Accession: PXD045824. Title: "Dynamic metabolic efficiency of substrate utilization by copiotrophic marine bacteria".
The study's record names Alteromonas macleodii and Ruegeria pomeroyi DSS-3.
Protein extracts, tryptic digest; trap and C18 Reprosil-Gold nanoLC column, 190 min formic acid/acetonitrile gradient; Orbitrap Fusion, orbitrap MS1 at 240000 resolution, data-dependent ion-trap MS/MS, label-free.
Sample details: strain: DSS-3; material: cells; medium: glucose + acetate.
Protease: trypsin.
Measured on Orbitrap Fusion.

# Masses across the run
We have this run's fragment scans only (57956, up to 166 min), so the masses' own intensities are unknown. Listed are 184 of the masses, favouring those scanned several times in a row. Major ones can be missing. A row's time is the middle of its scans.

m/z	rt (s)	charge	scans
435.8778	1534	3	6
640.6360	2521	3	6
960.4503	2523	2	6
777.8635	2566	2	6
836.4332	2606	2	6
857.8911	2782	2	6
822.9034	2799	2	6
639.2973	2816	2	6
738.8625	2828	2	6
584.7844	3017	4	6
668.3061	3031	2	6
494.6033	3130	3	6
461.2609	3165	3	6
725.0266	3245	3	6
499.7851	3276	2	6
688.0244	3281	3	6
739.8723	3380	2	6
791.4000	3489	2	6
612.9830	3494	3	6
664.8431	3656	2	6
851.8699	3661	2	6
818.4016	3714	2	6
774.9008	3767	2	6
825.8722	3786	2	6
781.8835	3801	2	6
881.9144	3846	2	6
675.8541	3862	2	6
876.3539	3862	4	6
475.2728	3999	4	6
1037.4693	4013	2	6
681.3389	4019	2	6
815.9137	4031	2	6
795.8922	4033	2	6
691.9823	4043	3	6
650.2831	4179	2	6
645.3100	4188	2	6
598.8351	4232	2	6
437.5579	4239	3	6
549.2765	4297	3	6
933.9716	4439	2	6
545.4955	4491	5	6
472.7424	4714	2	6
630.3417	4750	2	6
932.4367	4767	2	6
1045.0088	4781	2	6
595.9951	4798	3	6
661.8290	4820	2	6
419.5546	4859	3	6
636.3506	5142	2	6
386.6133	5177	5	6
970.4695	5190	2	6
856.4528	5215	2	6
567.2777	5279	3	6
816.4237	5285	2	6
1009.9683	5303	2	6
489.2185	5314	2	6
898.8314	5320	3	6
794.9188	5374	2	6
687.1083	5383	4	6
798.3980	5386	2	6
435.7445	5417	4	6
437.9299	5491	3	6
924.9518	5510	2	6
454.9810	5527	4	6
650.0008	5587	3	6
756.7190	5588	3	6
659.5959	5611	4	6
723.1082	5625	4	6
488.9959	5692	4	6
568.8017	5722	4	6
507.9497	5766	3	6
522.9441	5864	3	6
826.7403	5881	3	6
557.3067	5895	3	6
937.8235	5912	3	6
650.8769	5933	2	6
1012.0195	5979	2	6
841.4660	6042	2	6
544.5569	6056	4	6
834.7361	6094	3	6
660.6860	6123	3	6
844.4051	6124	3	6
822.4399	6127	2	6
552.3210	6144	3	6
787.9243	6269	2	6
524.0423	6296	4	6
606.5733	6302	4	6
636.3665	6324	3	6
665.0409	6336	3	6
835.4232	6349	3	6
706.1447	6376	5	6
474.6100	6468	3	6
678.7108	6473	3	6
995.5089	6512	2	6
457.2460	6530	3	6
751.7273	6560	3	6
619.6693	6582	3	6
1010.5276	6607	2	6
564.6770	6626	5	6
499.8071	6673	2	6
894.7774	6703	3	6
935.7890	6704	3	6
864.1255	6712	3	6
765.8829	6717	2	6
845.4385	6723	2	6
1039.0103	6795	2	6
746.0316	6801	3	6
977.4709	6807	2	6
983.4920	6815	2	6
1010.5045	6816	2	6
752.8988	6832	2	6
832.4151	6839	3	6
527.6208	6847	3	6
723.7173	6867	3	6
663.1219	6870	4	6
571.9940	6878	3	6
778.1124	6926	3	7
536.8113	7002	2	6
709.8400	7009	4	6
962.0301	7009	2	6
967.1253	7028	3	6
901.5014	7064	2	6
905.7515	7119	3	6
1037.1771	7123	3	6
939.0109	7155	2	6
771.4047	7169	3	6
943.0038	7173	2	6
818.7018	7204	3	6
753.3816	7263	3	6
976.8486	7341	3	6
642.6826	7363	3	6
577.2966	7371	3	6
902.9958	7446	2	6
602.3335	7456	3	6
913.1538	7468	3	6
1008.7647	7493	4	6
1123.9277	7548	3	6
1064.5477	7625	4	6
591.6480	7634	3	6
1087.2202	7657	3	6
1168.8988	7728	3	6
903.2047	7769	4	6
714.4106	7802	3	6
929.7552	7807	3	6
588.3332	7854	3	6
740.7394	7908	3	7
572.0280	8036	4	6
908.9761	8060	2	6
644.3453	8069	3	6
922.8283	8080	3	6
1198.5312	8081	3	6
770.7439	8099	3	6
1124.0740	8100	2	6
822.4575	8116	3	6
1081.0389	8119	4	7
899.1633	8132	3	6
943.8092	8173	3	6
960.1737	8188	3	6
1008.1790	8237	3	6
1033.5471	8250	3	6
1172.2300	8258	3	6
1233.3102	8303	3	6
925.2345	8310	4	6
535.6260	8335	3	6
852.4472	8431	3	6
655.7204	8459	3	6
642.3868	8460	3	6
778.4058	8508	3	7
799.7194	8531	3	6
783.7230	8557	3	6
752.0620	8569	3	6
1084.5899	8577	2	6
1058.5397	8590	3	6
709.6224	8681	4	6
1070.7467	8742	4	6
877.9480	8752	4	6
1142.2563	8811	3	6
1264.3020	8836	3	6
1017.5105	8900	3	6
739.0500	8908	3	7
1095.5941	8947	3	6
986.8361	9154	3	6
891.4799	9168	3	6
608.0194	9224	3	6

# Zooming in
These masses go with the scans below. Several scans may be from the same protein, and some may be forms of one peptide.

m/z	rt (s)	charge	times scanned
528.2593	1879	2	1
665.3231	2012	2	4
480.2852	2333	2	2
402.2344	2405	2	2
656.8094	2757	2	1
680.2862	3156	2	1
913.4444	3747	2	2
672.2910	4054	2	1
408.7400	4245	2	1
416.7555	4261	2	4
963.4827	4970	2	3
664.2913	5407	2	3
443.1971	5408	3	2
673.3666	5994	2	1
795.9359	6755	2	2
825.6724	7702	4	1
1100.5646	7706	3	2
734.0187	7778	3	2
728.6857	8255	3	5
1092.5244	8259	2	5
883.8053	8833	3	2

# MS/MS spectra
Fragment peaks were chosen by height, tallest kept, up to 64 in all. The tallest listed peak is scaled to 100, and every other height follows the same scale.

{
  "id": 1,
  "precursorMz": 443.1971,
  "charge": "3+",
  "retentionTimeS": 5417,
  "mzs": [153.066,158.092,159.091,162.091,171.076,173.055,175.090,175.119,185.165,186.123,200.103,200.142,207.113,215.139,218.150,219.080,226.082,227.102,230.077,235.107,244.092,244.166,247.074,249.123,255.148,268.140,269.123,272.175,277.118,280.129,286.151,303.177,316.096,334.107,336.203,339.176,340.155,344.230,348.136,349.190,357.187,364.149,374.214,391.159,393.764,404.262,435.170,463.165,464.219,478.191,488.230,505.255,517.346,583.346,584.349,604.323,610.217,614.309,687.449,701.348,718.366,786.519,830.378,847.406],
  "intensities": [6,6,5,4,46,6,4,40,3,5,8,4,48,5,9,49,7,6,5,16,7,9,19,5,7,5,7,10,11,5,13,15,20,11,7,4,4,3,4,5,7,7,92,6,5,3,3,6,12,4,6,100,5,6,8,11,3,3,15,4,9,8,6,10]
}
Assignments:
175.119,y1
303.177,y2
374.214,y3
505.255,y4
604.323,y5
718.366,y6
847.406,y7
247.074,b2
334.107,b3
610.217,b5
158.092,y1-NH3
286.151,y2-NH3
357.187,y3-NH3
488.230,y4-NH3
830.378,y7-NH3
316.096,b3-H2O
463.165,b4-H2O
219.080,a2
200.103,int(AQ)
207.113,int(SF-CO)
226.082,int(EN-H2O)
235.107,int(SF)
244.092,int(EN)
249.123,int(FE-CO)
277.118,int(FE)
364.149,int(SFE)
391.159,int(FEN)
478.191,int(SFEN)
Plausible peptides:
- DMSFENVMAQR, 0.99

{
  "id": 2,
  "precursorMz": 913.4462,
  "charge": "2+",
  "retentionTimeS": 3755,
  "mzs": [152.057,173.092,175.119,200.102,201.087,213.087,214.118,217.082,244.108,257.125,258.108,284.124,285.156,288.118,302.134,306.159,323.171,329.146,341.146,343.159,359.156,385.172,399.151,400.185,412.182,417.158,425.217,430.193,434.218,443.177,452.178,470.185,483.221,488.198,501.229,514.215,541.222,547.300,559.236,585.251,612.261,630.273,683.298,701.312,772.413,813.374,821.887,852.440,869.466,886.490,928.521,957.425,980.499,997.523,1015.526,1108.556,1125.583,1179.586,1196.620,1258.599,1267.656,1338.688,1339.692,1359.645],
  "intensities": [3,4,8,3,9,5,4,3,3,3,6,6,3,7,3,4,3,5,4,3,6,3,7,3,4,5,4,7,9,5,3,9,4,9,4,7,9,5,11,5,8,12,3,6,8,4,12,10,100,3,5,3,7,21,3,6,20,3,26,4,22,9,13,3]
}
Assignments:
175.119,y1
306.159,y2
434.218,y3
547.300,y4
772.413,y6
869.466,y7
997.523,y8
1125.583,y9
1196.620,y10
1267.656,y11
1338.688,y12
201.087,b2
302.134,b3
417.158,b4
488.198,b5
559.236,b6
630.273,b7
701.312,b8
957.425,b10
852.440,y7-NH3
980.499,y8-NH3
1108.556,y9-NH3
1179.586,y10-NH3
284.124,b3-H2O
399.151,b4-H2O
470.185,b5-H2O
541.222,b6-H2O
612.261,b7-H2O
683.298,b8-H2O
173.092,a2
200.102,int(AQ)
214.118,int(AAA)
217.082,int(TD)
257.125,int(QQ)
258.108,int(DAA)
285.156,int(AAAA)
288.118,int(TDA)
323.171,int(QPP)
329.146,int(DAAA)
359.156,int(TDAA)
425.217,int(AQQP)
1339.692,y12 iso1
Plausible peptides:
- AETDAAAAQQPPQIQMR, 0.99

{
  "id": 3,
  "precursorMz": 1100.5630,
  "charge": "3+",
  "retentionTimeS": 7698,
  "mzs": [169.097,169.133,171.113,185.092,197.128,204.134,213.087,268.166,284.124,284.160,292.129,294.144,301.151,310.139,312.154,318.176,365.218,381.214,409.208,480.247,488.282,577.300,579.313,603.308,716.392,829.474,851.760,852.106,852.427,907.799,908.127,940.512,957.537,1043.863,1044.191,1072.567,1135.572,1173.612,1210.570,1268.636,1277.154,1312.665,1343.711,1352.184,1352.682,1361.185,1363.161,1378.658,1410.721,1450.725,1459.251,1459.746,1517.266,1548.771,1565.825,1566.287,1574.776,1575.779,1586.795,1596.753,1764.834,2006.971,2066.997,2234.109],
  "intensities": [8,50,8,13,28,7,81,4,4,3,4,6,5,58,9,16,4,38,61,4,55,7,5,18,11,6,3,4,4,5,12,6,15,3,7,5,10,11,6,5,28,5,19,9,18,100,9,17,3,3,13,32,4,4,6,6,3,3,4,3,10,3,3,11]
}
Assignments:
204.134,y2
318.176,y3
488.282,y5
603.308,y6
716.392,y7
829.474,y8
957.537,y9
1072.567,y10
1173.612,y11
1343.711,y13
1586.795,y16
1135.572,y22²⁺
1277.154,y25²⁺
1312.665,y26²⁺
1361.185,y27²⁺
1410.721,y28²⁺
1459.251,y29²⁺
1043.863,y31³⁺
171.113,b2
268.166,b3
480.247,b5
579.313,b6
1548.771,b31²⁺
301.151,y3-NH3
940.512,y9-NH3
1268.636,y25-NH3²⁺
1352.184,y27-H2O²⁺
1352.682,y27-NH3²⁺
1450.725,y29-NH3²⁺
169.097,int(PA)
169.133,int(VP-CO)
185.092,int(PD-CO)
197.128,int(VP)
213.087,int(PD)
284.124,int(PGE)
310.139,int(PDP)
312.154,int(VPD)
365.218,int(PVPA)
409.208,int(VPDP)
577.300,int(PDPVPA)
1044.191,y31³⁺ iso1
1459.746,y29²⁺ iso1
Plausible peptides:
- AVPDPVPAPGELREGVEGADGLTDQLLDGLNGK, 0.99

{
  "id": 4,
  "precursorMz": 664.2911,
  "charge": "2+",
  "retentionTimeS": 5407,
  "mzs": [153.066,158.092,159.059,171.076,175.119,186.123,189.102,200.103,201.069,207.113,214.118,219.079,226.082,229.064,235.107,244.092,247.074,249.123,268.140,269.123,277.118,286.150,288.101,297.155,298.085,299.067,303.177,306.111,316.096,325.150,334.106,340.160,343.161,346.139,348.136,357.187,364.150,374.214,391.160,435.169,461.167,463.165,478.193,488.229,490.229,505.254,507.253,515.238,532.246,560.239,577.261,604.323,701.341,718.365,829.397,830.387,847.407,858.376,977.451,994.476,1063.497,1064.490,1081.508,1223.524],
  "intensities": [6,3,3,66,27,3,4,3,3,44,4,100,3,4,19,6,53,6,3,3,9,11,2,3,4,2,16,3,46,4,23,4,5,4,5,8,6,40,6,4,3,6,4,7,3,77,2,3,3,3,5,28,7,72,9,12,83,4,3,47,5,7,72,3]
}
The same neutral mass as scan 1, in a different charge state and at about the same time. Recurring here: that scan's b3, y1, y2, y3, y4, y5, y6 and y7.
Assignments:
175.119,y1
303.177,y2
374.214,y3
505.254,y4
604.323,y5
718.365,y6
847.407,y7
994.476,y8
1081.508,y9
247.074,b2
334.106,b3
158.092,y1-NH3
286.150,y2-NH3
357.187,y3-NH3
488.229,y4-NH3
701.341,y6-NH3
829.397,y7-H2O
830.387,y7-NH3
977.451,y8-NH3
1063.497,y9-H2O
1064.490,y9-NH3
532.246,y9-H2O²⁺
229.064,b2-H2O
316.096,b3-H2O
463.165,b4-H2O
219.079,a2
306.111,a3
186.123,int(NV-CO)
200.103,int(AQ)
207.113,int(SF-CO)
214.118,int(NV)
226.082,int(EN-H2O)
235.107,int(SF)
244.092,int(EN)
249.123,int(FE-CO)
277.118,int(FE)
325.150,int(ENV-H2O)
343.161,int(ENV)
346.139,int(SFE-H2O)
364.150,int(SFE)
391.160,int(FEN)
478.193,int(SFEN)
490.229,int(FENV)
Plausible peptides:
- DMSFENVMAQR, 0.99

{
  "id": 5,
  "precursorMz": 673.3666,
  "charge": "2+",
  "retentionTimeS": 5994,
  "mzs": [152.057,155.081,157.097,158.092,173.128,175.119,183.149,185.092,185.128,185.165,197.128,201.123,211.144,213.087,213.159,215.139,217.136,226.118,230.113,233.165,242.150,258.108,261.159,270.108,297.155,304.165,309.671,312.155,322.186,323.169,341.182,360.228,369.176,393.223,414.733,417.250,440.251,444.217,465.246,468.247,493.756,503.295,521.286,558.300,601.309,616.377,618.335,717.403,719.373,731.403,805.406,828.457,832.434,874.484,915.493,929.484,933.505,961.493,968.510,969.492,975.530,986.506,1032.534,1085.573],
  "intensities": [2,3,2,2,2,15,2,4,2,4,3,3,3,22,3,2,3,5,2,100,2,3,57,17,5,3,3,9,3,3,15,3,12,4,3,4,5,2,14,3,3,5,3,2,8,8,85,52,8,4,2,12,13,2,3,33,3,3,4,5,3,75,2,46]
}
Assignments:
175.119,y1
322.186,y2
393.223,y3
521.286,y4
618.335,y5
717.403,y6
832.434,y7
929.484,y8
465.246,y8²⁺
986.506,y9
493.756,y9²⁺
1085.573,y10
261.159,b2
360.228,b3
417.250,b4
158.092,y1-NH3
601.309,y5-NH3
233.165,a2
155.081,int(GP)
157.097,int(VG)
185.092,int(PD-CO)
185.165,int(IV-CO)
197.128,int(VP)
213.087,int(PD)
213.159,int(IV)
226.118,int(PQ)
270.108,int(GPD)
297.155,int(PQA)
312.155,int(PDV)
369.176,int(VGPD)
Plausible peptides:
- FIVGPDVPQAFR, 0.99
Probably co-isolated: KFVSAADITVGTPDISLAGR (3+), giving y5 503.295, y6 616.377, b7 719.373, y7 731.403, y8 828.457, b9 933.505

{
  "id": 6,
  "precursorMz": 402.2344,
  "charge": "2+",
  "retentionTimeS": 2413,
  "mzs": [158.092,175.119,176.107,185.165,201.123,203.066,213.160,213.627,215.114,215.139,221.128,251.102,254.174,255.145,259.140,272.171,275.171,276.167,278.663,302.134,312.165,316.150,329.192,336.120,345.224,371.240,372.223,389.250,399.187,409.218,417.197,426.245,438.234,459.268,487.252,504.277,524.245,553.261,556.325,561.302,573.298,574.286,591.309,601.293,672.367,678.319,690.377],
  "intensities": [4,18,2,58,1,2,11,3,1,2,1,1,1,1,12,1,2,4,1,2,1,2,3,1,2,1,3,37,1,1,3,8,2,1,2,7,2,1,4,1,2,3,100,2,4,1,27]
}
Assignments:
175.119,y1
276.167,y2
389.250,y3
504.277,y4
591.309,y5
690.377,y6
213.160,b2
158.092,y1-NH3
259.140,y2-NH3
371.240,y3-H2O
372.223,y3-NH3
487.252,y4-NH3
573.298,y5-H2O
574.286,y5-NH3
672.367,y6-H2O
185.165,a2
203.066,int(SD)
215.139,int(IT)
302.134,int(VSD)
316.150,int(SDI)
417.197,int(SDIT)
Plausible peptides:
- IVSDITR, 0.98
Probably co-isolated: VADHTPGVPGPR (3+), giving y2 272.171, y3 329.192, y4 426.245, b5 524.245, b7 678.319

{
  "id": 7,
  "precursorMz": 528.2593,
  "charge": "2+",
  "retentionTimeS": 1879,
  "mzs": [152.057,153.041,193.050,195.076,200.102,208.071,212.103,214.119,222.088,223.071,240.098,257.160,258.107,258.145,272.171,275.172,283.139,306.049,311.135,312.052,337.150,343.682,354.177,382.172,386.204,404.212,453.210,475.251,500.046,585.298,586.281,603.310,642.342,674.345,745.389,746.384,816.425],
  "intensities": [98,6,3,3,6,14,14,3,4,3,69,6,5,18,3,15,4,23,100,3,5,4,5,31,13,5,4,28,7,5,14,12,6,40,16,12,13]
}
Assignments:
275.172,y2
404.212,y3
475.251,y4
603.310,y5
674.345,y6
745.389,y7
816.425,y8
240.098,b2
311.135,b3
382.172,b4
453.210,b5
257.160,y2-H2O
258.145,y2-NH3
386.204,y3-H2O
585.298,y5-H2O
586.281,y5-NH3
222.088,b2-H2O
223.071,b2-NH3
212.103,a2
283.139,a3
354.177,a4
200.102,int(QA)
214.119,int(AAA)
258.107,int(EQ)
Plausible peptides:
- (pyro)-QQAAAQAEQK, 0.99

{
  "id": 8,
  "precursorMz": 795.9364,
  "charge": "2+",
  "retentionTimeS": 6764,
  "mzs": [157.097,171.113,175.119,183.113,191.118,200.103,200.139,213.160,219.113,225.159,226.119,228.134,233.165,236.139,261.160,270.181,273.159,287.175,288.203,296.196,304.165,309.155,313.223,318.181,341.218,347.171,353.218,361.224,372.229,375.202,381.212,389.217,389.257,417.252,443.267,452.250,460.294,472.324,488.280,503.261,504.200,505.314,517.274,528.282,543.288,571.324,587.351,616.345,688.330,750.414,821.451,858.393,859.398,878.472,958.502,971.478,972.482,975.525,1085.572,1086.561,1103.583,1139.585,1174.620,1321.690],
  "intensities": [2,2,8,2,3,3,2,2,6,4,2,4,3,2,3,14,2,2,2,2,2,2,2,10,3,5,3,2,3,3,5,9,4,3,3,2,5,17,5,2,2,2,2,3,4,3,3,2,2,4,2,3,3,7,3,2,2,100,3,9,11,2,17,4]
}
Assignments:
175.119,y1
288.203,y2
472.324,y4
587.351,y5
750.414,y6
821.451,y7
878.472,y8
975.525,y9
1103.583,y10
1174.620,y11
1321.690,y12
157.097,b2
270.181,b3
417.252,b4
616.345,b6
958.502,y9-NH3
1085.572,y10-H2O
1086.561,y10-NH3
543.288,y10-H2O²⁺
389.257,a4
171.113,int(GL)
191.118,int(FA-CO)
200.103,int(AQ)
219.113,int(FA)
226.119,int(QP)
233.165,int(LF-CO)
261.160,int(LF)
318.181,int(GLF)
347.171,int(FAQ)
389.217,int(GLFA)
Plausible peptides:
- VGLFAQPGAYDALIR, 0.99

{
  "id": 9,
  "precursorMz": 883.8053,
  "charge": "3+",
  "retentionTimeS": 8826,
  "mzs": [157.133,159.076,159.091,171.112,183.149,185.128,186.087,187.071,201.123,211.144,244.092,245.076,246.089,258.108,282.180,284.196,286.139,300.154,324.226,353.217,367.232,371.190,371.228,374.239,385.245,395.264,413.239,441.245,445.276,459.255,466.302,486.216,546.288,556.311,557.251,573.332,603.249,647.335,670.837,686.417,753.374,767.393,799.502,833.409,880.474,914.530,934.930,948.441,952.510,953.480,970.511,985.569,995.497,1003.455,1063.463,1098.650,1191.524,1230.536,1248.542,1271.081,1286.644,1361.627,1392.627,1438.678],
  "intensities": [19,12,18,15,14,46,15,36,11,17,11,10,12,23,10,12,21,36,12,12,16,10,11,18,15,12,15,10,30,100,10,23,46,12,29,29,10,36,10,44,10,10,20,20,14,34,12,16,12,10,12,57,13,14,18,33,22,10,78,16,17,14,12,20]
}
Assignments:
374.239,y3
445.276,y4
573.332,y5
686.417,y6
799.502,y7
914.530,y8
985.569,y9
1098.650,y10
187.071,b2
300.154,b3
486.216,b5
557.251,b6
767.393,b8
880.474,b9
1438.678,b14
556.311,y5-NH3
159.076,a2
258.108,int(GEA)
282.180,int(API)
286.139,int(DLG)
324.226,int(PIL)
371.190,int(LGEA)
395.264,int(APIL)
413.239,int(IIAD)
Plausible peptides:
- ADLGEAPILANEDEIIADIIQANLK, 0.99
Probably co-isolated: IAVSLAEGTQMNAIGGADDWTSPGGTK (3+), giving b2 185.128, b3 284.196, b4 371.228, y5 459.255, y6 546.288, y7 647.335, y8 833.409, y9 948.441, y10 1063.463, y12 1191.524, y13 1248.542, b13 1286.644, y14 1361.627

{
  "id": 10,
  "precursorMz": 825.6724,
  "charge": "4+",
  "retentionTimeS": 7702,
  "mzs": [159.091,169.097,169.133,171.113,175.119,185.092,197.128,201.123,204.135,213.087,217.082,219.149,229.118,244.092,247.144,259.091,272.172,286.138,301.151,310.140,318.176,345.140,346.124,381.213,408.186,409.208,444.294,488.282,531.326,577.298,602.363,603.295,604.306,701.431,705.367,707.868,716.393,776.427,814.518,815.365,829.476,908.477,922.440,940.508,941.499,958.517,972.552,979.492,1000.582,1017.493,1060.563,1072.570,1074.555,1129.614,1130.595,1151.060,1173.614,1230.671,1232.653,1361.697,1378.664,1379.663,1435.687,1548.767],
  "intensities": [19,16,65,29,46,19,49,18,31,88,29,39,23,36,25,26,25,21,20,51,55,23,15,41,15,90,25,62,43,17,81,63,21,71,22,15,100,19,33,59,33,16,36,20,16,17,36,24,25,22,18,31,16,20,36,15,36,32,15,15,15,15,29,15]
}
The same neutral mass as scan 3, at another charge and at about the same time. Shared peaks include scan 3's b31²⁺, y2, y3, y5, y7, y8, y10 and y11.
Assignments:
204.135,y2
318.176,y3
488.282,y5
716.393,y7
829.476,y8
1072.570,y10
1173.614,y11
171.113,b2
1548.767,b31²⁺
301.151,y3-NH3
940.508,y9-NH3
244.092,int(GAD)
286.138,int(EGV)
310.140,int(PDP)
345.140,int(TDQ)
409.208,int(VPDP)
577.298,int(PDPVPA)
Plausible peptides:
- AVPDPVPAPGELREGVEGADGLTDQLLDGLNGK, 0.90

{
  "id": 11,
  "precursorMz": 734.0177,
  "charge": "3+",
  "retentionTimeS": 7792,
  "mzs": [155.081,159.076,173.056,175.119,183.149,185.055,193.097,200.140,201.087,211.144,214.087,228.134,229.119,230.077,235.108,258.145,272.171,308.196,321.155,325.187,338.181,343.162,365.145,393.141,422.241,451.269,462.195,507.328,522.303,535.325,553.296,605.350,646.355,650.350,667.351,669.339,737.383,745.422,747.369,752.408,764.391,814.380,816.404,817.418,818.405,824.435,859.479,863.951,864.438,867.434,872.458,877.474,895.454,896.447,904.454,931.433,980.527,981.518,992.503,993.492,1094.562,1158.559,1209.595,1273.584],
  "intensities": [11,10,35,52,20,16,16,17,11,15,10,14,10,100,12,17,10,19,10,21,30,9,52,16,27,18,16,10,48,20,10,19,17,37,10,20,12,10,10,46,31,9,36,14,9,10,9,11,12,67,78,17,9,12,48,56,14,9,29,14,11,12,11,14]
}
Assignments:
175.119,y1
338.181,y2
451.269,y3
522.303,y4
669.339,y5
816.404,y6
931.433,y7
1158.559,y9
1273.584,y10
904.454,y15²⁺
173.056,b2
230.077,b3
393.141,b4
321.155,y2-NH3
752.408,y6-CH4SO
867.434,y7-CH4SO
1094.562,y9-CH4SO
1209.595,y10-CH4SO
872.458,y15-CH4SO²⁺
895.454,y15-H2O²⁺
365.145,a4
308.196,int(PPL)
325.187,int(PLN)
343.162,int(NLD)
422.241,int(PPLN)
535.325,int(PPLNL)
553.296,int(PLNLD)
650.350,int(PPLNLD)
Plausible peptides:
- DGGYPPLNLDNIDFM(ox)ALYR, 0.99

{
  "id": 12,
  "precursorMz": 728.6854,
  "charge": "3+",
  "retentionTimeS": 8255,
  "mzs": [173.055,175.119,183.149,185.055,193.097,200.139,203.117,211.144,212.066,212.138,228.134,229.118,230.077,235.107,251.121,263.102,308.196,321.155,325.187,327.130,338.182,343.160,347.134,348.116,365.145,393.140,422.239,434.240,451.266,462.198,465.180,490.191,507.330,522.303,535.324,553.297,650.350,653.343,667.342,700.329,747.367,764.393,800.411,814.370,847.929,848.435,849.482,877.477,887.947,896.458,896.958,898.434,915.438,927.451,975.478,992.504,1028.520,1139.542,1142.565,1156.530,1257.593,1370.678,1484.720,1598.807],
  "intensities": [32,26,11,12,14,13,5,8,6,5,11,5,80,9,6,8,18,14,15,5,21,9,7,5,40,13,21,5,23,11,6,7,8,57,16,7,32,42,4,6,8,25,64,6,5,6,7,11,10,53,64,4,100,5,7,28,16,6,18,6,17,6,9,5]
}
Relative to scan 11, this peptide measures about 16.00 Da lighter. The peaks in common include that scan's b2, b3, b4, y1, y2, y3 and y4. Moved by the same mass: that scan's y5 to 653.343, y6 to 800.411, y7 to 915.438, y9 to 1142.565, y10 to 1257.593.
Assignments:
175.119,y1
338.182,y2
451.266,y3
522.303,y4
653.343,y5
800.411,y6
915.438,y7
1028.520,y8
1142.565,y9
1257.593,y10
1370.678,y11
1484.720,y12
847.929,y14²⁺
896.458,y15²⁺
173.055,b2
230.077,b3
393.140,b4
490.191,b5
700.329,b7
814.370,b8
927.451,b9
1156.530,b11
321.155,y2-NH3
434.240,y3-NH3
887.947,y15-NH3²⁺
212.066,b3-H2O
365.145,a4
462.198,a5
183.149,int(PL-CO)
200.139,int(LN-CO)
211.144,int(PL)
228.134,int(LN)
229.118,int(LD)
235.107,int(DF-CO)
263.102,int(DF)
308.196,int(PPL)
325.187,int(PLN)
343.160,int(NLD)
422.239,int(PPLN)
465.180,int(DFMA)
535.324,int(PPLNL)
553.297,int(PLNLD)
650.350,int(PPLNLD)
667.342,int(PLNLDN)
848.435,y14²⁺ iso1
896.958,y15²⁺ iso1
Plausible peptides:
- DGGYPPLNLDNIDFMALYR, 0.99

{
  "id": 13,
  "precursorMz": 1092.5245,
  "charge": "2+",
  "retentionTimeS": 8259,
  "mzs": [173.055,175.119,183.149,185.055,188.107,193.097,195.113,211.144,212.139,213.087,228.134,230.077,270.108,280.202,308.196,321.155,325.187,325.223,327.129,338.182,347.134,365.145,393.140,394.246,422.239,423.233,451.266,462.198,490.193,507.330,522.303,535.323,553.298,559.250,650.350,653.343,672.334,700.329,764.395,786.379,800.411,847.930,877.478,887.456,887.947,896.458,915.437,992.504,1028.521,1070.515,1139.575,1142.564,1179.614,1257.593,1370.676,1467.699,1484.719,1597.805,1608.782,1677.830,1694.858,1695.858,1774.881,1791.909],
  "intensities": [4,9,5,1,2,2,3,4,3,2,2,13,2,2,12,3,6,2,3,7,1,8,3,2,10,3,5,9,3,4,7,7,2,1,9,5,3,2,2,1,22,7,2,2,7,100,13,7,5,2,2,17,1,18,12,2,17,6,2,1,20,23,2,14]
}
Same neutral mass as scan 12, at another charge and at about the same time. The peaks in common include that scan's y7, y8, y9, y10, y11, y12, y14²⁺ and y15²⁺.
Assignments:
175.119,y1
338.182,y2
451.266,y3
522.303,y4
653.343,y5
800.411,y6
915.437,y7
1028.521,y8
1142.564,y9
1257.593,y10
1370.676,y11
1484.719,y12
1597.805,y13
1694.858,y14
847.930,y14²⁺
1791.909,y15
896.458,y15²⁺
173.055,b2
230.077,b3
393.140,b4
490.193,b5
700.329,b7
321.155,y2-NH3
1467.699,y12-NH3
1677.830,y14-NH3
1774.881,y15-NH3
887.456,y15-H2O²⁺
887.947,y15-NH3²⁺
365.145,a4
462.198,a5
672.334,a7
183.149,int(PL-CO)
195.113,int(PP)
211.144,int(PL)
228.134,int(LN)
308.196,int(PPL)
325.187,int(PLN)
422.239,int(PPLN)
535.323,int(PPLNL)
553.298,int(PLNLD)
650.350,int(PPLNLD)
1695.858,y14 iso1
Plausible peptides:
- DGGYPPLNLDNIDFMALYR, 0.99

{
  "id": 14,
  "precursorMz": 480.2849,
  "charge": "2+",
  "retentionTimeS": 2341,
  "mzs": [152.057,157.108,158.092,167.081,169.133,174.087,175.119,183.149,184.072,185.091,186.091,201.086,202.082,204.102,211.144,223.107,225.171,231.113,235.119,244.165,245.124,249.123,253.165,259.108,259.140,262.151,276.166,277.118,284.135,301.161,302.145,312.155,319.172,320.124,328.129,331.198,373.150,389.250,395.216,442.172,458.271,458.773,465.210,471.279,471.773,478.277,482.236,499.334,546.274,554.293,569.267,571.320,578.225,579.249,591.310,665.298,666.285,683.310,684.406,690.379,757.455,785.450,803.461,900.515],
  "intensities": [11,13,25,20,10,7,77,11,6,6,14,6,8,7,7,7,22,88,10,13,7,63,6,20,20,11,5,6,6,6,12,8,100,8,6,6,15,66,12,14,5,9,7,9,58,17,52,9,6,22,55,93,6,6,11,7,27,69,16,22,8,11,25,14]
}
Relative to scan 6, the neutral mass is about 156.10 Da heavier. Shared peaks include scan 6's y1, y2, y3, y5 and y6.
Assignments:
175.119,y1
276.166,y2
389.250,y3
591.310,y5
690.379,y6
803.461,y7
571.320,b5
684.406,b6
785.450,b7
157.108,y1-H2O
158.092,y1-NH3
259.140,y2-NH3
253.165,b2-NH3
554.293,b5-NH3
757.455,a7
471.279,precursor-H2O²⁺
471.773,precursor-NH3²⁺
Plausible peptides:
- RIVSDITR, 0.99
Probably co-isolated: EFNSYGSR (2+), giving y2 262.151, b2 277.118, y3 319.172, y4 482.236, y5 569.267, y6 683.310

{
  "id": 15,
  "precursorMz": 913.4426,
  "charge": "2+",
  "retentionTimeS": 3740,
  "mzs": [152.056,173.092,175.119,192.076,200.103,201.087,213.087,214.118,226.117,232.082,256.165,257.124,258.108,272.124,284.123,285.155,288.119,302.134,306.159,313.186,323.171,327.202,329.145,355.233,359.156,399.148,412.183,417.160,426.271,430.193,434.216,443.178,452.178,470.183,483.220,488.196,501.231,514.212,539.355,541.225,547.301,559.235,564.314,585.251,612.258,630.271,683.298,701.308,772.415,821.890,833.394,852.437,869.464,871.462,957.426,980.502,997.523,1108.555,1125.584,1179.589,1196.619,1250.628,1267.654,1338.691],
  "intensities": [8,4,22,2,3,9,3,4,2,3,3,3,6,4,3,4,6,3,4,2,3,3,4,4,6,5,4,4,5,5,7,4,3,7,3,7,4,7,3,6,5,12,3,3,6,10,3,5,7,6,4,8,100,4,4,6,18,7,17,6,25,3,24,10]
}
The same precursor as scan 2 and at about the same time. Recurring here: scan 2's y4, y6, y7, y8, y9, y10, y11 and y12.
Assignments:
175.119,y1
306.159,y2
434.216,y3
547.301,y4
772.415,y6
869.464,y7
997.523,y8
1125.584,y9
1196.619,y10
1267.654,y11
1338.691,y12
201.087,b2
302.134,b3
417.160,b4
488.196,b5
559.235,b6
630.271,b7
701.308,b8
957.426,b10
852.437,y7-NH3
980.502,y8-NH3
1108.555,y9-NH3
1179.589,y10-NH3
1250.628,y11-NH3
284.123,b3-H2O
399.148,b4-H2O
470.183,b5-H2O
541.225,b6-H2O
612.258,b7-H2O
683.298,b8-H2O
173.092,a2
200.103,int(AQ)
214.118,int(AAA)
226.117,int(QP)
257.124,int(QQ)
258.108,int(DAA)
285.155,int(AAAA)
288.119,int(TDA)
323.171,int(QPP)
329.145,int(DAAA)
359.156,int(TDAA)
564.314,int(PPQIQ)
Plausible peptides:
- AETDAAAAQQPPQIQMR, 0.99

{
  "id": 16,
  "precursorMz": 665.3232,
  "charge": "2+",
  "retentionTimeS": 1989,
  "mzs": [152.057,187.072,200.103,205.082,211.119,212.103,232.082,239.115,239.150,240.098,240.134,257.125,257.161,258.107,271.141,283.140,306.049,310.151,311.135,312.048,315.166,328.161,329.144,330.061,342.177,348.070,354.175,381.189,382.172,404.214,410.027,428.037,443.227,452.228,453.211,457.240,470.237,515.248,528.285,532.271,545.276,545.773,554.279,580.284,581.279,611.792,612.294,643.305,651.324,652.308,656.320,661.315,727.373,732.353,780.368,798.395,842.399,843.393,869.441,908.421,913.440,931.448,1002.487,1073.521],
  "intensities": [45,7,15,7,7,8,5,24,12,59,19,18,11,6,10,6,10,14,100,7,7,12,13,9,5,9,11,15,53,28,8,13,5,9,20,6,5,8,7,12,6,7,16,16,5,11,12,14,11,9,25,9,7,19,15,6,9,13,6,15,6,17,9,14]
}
Assignments:
205.082,y2
404.214,y4
532.271,y5
661.315,y6
732.353,y7
931.448,y9
1002.487,y10
1073.521,y11
257.125,b2
328.161,b3
470.237,b5
187.072,y2-H2O
258.107,y3-H2O
515.248,y5-NH3
643.305,y6-H2O
842.399,y8-H2O
843.393,y8-NH3
913.440,y9-H2O
239.115,b2-H2O
240.098,b2-NH3
310.151,b3-H2O
311.135,b3-NH3
381.189,b4-H2O
382.172,b4-NH3
452.228,b5-H2O
453.211,b5-NH3
580.284,b6-H2O
651.324,b7-H2O
652.308,b7-NH3
780.368,b8-H2O
908.421,b9-H2O
554.279,b11-H2O²⁺
611.792,b12-H2O²⁺
656.320,precursor-H2O²⁺
200.103,int(QA)
257.161,int(QK)
271.141,int(QAA)
315.166,int(KAD)
329.144,int(QAE)
342.177,int(QAAA)
443.227,int(QKAD)
457.240,int(AEQK)
612.294,b12-H2O²⁺ iso1
Plausible peptides:
- QQAAAQAEQKADA, 0.99

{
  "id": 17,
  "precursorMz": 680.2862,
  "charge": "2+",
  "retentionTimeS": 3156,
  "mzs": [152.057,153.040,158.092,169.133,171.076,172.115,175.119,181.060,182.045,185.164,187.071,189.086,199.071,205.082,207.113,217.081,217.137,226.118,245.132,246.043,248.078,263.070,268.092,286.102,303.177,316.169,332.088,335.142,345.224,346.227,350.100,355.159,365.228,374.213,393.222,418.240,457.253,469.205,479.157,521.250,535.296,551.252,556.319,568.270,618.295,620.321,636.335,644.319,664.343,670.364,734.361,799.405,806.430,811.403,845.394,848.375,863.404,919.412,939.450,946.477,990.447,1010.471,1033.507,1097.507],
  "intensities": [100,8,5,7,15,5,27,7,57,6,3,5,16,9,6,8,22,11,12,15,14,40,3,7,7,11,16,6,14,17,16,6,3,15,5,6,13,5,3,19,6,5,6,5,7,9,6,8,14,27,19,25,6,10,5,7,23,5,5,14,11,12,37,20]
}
Relative to scan 1, this peptide measures about 31.99 Da heavier. Shared peaks include scan 1's y1, y2 and y3.
Assignments:
175.119,y1
303.177,y2
374.213,y3
521.250,y4
620.321,y5
734.361,y6
863.404,y7
1010.471,y8
1097.507,y9
263.070,b2
350.100,b3
158.092,y1-NH3
457.253,y4-CH4SO
556.319,y5-CH4SO
670.364,y6-CH4SO
799.405,y7-CH4SO
845.394,y7-H2O
946.477,y8-CH4SO
1033.507,y9-CH4SO
199.071,b2-CH4SO
286.102,b3-CH4SO
332.088,b3-H2O
479.157,b4-H2O
Plausible peptides:
- DM(ox)SFENVM(ox)AQR, 0.99

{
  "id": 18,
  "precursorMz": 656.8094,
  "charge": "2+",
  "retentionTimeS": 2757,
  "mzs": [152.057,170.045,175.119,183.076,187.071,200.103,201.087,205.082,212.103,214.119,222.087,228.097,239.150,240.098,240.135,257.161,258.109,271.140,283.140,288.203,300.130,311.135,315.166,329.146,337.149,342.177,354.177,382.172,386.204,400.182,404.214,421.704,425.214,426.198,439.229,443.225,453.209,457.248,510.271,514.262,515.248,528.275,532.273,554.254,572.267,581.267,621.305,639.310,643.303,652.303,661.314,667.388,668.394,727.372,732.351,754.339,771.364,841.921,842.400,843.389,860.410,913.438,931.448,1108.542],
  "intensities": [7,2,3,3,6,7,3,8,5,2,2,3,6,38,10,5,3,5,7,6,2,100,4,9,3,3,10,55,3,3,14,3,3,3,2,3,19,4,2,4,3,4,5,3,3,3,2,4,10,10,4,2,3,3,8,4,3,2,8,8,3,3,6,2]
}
Against scan 16, this peptide measures about 17.03 Da lighter. Recurring here: that scan's y2, y4, y5, y6, y7 and y9. Moved by the same mass: scan 16's b2 to 240.098, b3 to 311.135, b5 to 453.209.
Assignments:
205.082,y2
404.214,y4
532.273,y5
661.314,y6
732.351,y7
860.410,y8
931.448,y9
240.098,b2
311.135,b3
382.172,b4
453.209,b5
581.267,b6
652.303,b7
1108.542,b11
187.071,y2-H2O
258.109,y3-H2O
386.204,y4-H2O
514.262,y5-H2O
515.248,y5-NH3
643.303,y6-H2O
842.400,y8-H2O
843.389,y8-NH3
421.704,y8-H2O²⁺
913.438,y9-H2O
222.087,b2-H2O
212.103,a2
283.140,a3
354.177,a4
425.214,a5
183.076,int(AE-H2O)
200.103,int(QA)
201.087,int(AE)
214.119,int(AAA)
257.161,int(QK)
271.140,int(QAA)
315.166,int(KAD)
329.146,int(QAE)
342.177,int(QAAA)
400.182,int(AQAE)
443.225,int(QKAD)
Plausible peptides:
- (pyro)-QQAAAQAEQKADA, 0.99

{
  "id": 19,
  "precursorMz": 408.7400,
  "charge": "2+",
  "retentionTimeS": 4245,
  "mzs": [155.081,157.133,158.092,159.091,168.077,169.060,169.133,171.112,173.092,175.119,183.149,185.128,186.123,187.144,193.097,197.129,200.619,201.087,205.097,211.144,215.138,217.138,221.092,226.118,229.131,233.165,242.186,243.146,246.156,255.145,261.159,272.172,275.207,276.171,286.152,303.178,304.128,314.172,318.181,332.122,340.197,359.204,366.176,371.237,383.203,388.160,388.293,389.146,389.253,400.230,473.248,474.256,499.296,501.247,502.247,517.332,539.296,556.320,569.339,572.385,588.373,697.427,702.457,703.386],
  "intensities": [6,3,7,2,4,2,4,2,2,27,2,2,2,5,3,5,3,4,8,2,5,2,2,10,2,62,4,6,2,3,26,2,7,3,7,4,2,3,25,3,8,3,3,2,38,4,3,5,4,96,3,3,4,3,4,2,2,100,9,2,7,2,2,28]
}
Assignments:
175.119,y1
246.156,y2
303.178,y3
400.230,y4
200.619,y4²⁺
499.296,y5
556.320,y6
703.386,y7
261.159,b2
318.181,b3
158.092,y1-NH3
229.131,y2-NH3
286.152,y3-NH3
383.203,y4-NH3
539.296,y6-NH3
243.146,b2-H2O
233.165,a2
155.081,int(PG)
169.133,int(VP-CO)
197.129,int(VP)
205.097,int(FG)
226.118,int(PGA)
Plausible peptides:
- LFGVPGAR, 0.99

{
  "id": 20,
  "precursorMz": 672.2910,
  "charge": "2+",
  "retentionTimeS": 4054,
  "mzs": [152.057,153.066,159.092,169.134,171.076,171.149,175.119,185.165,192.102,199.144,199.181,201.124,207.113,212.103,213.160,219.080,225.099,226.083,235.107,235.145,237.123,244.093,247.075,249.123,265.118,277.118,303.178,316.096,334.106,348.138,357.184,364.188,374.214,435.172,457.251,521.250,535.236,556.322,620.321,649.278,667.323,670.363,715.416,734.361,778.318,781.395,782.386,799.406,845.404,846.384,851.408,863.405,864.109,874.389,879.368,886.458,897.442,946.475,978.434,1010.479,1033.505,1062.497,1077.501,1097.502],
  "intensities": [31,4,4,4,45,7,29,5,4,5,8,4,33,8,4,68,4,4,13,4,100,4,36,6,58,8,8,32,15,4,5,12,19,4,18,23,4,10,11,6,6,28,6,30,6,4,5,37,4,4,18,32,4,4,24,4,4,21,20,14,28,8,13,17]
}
Compared with scan 17, the neutral mass is about 15.99 Da lighter. The peaks in common include that scan's y2, y3, y4, y5, y6, y7, y8 and y9. Moved by the same mass: that scan's b2 to 247.075, b3 to 334.106.
Assignments:
175.119,y1
303.178,y2
374.214,y3
521.250,y4
620.321,y5
734.361,y6
863.405,y7
1010.479,y8
1097.502,y9
247.075,b2
334.106,b3
357.184,y3-NH3
457.251,y4-CH4SO
556.322,y5-CH4SO
670.363,y6-CH4SO
799.406,y7-CH4SO
846.384,y7-NH3
946.475,y8-CH4SO
1033.505,y9-CH4SO
316.096,b3-H2O
219.080,a2
Plausible peptides:
- DMSFENVM(ox)AQR, 0.99

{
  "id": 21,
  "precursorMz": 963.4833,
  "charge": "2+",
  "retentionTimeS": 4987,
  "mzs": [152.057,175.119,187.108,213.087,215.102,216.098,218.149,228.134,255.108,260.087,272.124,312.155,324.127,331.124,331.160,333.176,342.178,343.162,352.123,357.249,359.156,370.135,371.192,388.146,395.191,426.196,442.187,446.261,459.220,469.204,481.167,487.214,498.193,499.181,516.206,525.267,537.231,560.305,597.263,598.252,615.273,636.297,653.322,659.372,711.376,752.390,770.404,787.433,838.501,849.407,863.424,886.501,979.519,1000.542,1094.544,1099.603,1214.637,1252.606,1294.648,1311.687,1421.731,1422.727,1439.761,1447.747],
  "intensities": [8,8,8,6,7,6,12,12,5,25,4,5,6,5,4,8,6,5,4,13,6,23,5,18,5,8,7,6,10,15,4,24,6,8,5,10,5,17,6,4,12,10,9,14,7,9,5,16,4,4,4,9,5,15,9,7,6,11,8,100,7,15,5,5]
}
Assignments:
218.149,y2
333.176,y3
446.261,y4
560.305,y5
659.372,y6
787.433,y7
886.501,y8
1000.542,y9
1099.603,y10
1214.637,y11
1311.687,y12
1439.761,y13
216.098,b3
388.146,b5
487.214,b6
615.273,b7
770.404,y7-NH3
1294.648,y12-NH3
1421.731,y13-H2O
1422.727,y13-NH3
711.376,y13-H2O²⁺
255.108,b4-H2O
370.135,b5-H2O
469.204,b6-H2O
597.263,b7-H2O
598.252,b7-NH3
459.220,a6
187.108,int(DV-CO)
213.087,int(PD)
215.102,int(DV)
228.134,int(VQ)
260.087,int(SGD)
272.124,int(GDV)
312.155,int(PDV)
331.124,int(ASGD)
342.178,int(NVQ)
343.162,int(DVQ)
359.156,int(SGDV)
426.196,int(PDVN)
525.267,int(PDVNV)
653.322,int(PDVNVQ)
Plausible peptides:
- GASGDVQPDVNVQVNLDAK, 0.99

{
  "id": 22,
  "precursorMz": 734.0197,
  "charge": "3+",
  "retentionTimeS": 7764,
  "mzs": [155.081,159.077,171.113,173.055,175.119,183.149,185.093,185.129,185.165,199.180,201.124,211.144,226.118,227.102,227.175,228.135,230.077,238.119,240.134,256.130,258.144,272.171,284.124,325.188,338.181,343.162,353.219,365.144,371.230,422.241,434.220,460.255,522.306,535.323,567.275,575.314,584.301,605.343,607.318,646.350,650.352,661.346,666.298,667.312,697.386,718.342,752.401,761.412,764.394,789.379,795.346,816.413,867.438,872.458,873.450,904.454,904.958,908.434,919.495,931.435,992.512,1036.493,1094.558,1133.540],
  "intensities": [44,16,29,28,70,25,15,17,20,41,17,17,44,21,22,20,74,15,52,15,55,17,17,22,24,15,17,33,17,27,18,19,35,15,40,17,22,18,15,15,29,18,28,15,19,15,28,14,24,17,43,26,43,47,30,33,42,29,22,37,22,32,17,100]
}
The same precursor as scan 11 and at about the same time. The peaks in common include that scan's b2, b3, y1, y2, y4, y6, y7 and y15²⁺.
Assignments:
175.119,y1
338.181,y2
522.306,y4
816.413,y6
931.435,y7
904.454,y15²⁺
173.055,b2
230.077,b3
605.343,y5-CH4SO
867.438,y7-CH4SO
1094.558,y9-CH4SO
872.458,y15-CH4SO²⁺
904.958,y15²⁺ iso1
Plausible peptides:
- DGGYPPLNLDNIDFM(ox)ALYR, 0.90
Probably co-isolated: VASIPSASGLALPGAIETMMQR (3+), giving b2 171.113, b3 258.144, b4 371.230, y3 434.220, y6 795.346, y7 908.434, y9 1036.493, y10 1133.540

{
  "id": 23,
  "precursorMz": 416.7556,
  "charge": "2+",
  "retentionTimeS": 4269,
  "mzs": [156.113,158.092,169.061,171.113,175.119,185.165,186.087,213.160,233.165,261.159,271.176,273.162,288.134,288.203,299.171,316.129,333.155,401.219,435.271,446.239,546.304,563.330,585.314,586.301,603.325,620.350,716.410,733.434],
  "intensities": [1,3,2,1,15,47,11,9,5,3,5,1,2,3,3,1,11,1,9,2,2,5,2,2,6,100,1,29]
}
Assignments:
175.119,y1
288.203,y2
435.271,y3
563.330,y4
620.350,y5
733.434,y6
213.160,b2
158.092,y1-NH3
271.176,y2-NH3
546.304,y4-NH3
603.325,y5-NH3
716.410,y6-NH3
185.165,a2
171.113,int(LG)
186.087,int(GQ)
233.165,int(FI-CO)
261.159,int(FI)
299.171,int(LGQ)
333.155,int(GQF)
446.239,int(LGQF)
Plausible peptides:
- VLGQFIR, 0.99

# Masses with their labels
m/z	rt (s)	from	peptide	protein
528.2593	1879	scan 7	(pyro)-QQAAAQAEQK	secB
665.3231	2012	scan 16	QQAAAQAEQKADA	secB
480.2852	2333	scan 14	RIVSDITR	secB
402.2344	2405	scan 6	IVSDITR	secB
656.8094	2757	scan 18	(pyro)-QQAAAQAEQKADA	secB
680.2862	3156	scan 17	DM(ox)SFENVM(ox)AQR	secB
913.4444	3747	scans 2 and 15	AETDAAAAQQPPQIQMR	secB
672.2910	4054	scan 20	DMSFENVM(ox)AQR	secB
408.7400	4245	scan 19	LFGVPGAR	Catalase (Q5LRE6)
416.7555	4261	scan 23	VLGQFIR	secB
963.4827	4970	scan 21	GASGDVQPDVNVQVNLDAK	secB
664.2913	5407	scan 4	DMSFENVMAQR	secB
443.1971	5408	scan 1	DMSFENVMAQR	secB
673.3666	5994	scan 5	FIVGPDVPQAFR	Catalase (Q5LRE6)
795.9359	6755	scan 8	VGLFAQPGAYDALIR	Catalase (Q5LRE6)
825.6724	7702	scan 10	AVPDPVPAPGELREGVEGADGLTDQLLDGLNGK	Catalase (Q5LRE6)
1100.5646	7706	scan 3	AVPDPVPAPGELREGVEGADGLTDQLLDGLNGK	Catalase (Q5LRE6)
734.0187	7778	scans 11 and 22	DGGYPPLNLDNIDFM(ox)ALYR	secB
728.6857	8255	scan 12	DGGYPPLNLDNIDFMALYR	secB
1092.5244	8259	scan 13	DGGYPPLNLDNIDFMALYR	secB
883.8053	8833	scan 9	ADLGEAPILANEDEIIADIIQANLK	Catalase (Q5LRE6)

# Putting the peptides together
- Scans 1, 2, 4, 6, 7, 11, 12, 13, 14, 15, 16, 17, 18, 20, 21, 22 and 23: 9 peptides of Protein-export protein SecB (secB, Q5LLN4). These scans cover residues 2-55, 121-147 and 153-165 of its 165 residues.
- Scans 3, 5, 8, 9, 10 and 19: 5 peptides of Catalase (SPO2184, Q5LRE6). These scans cover residues 6-30, 56-82, 105-112 and 219-251 of its 350 residues.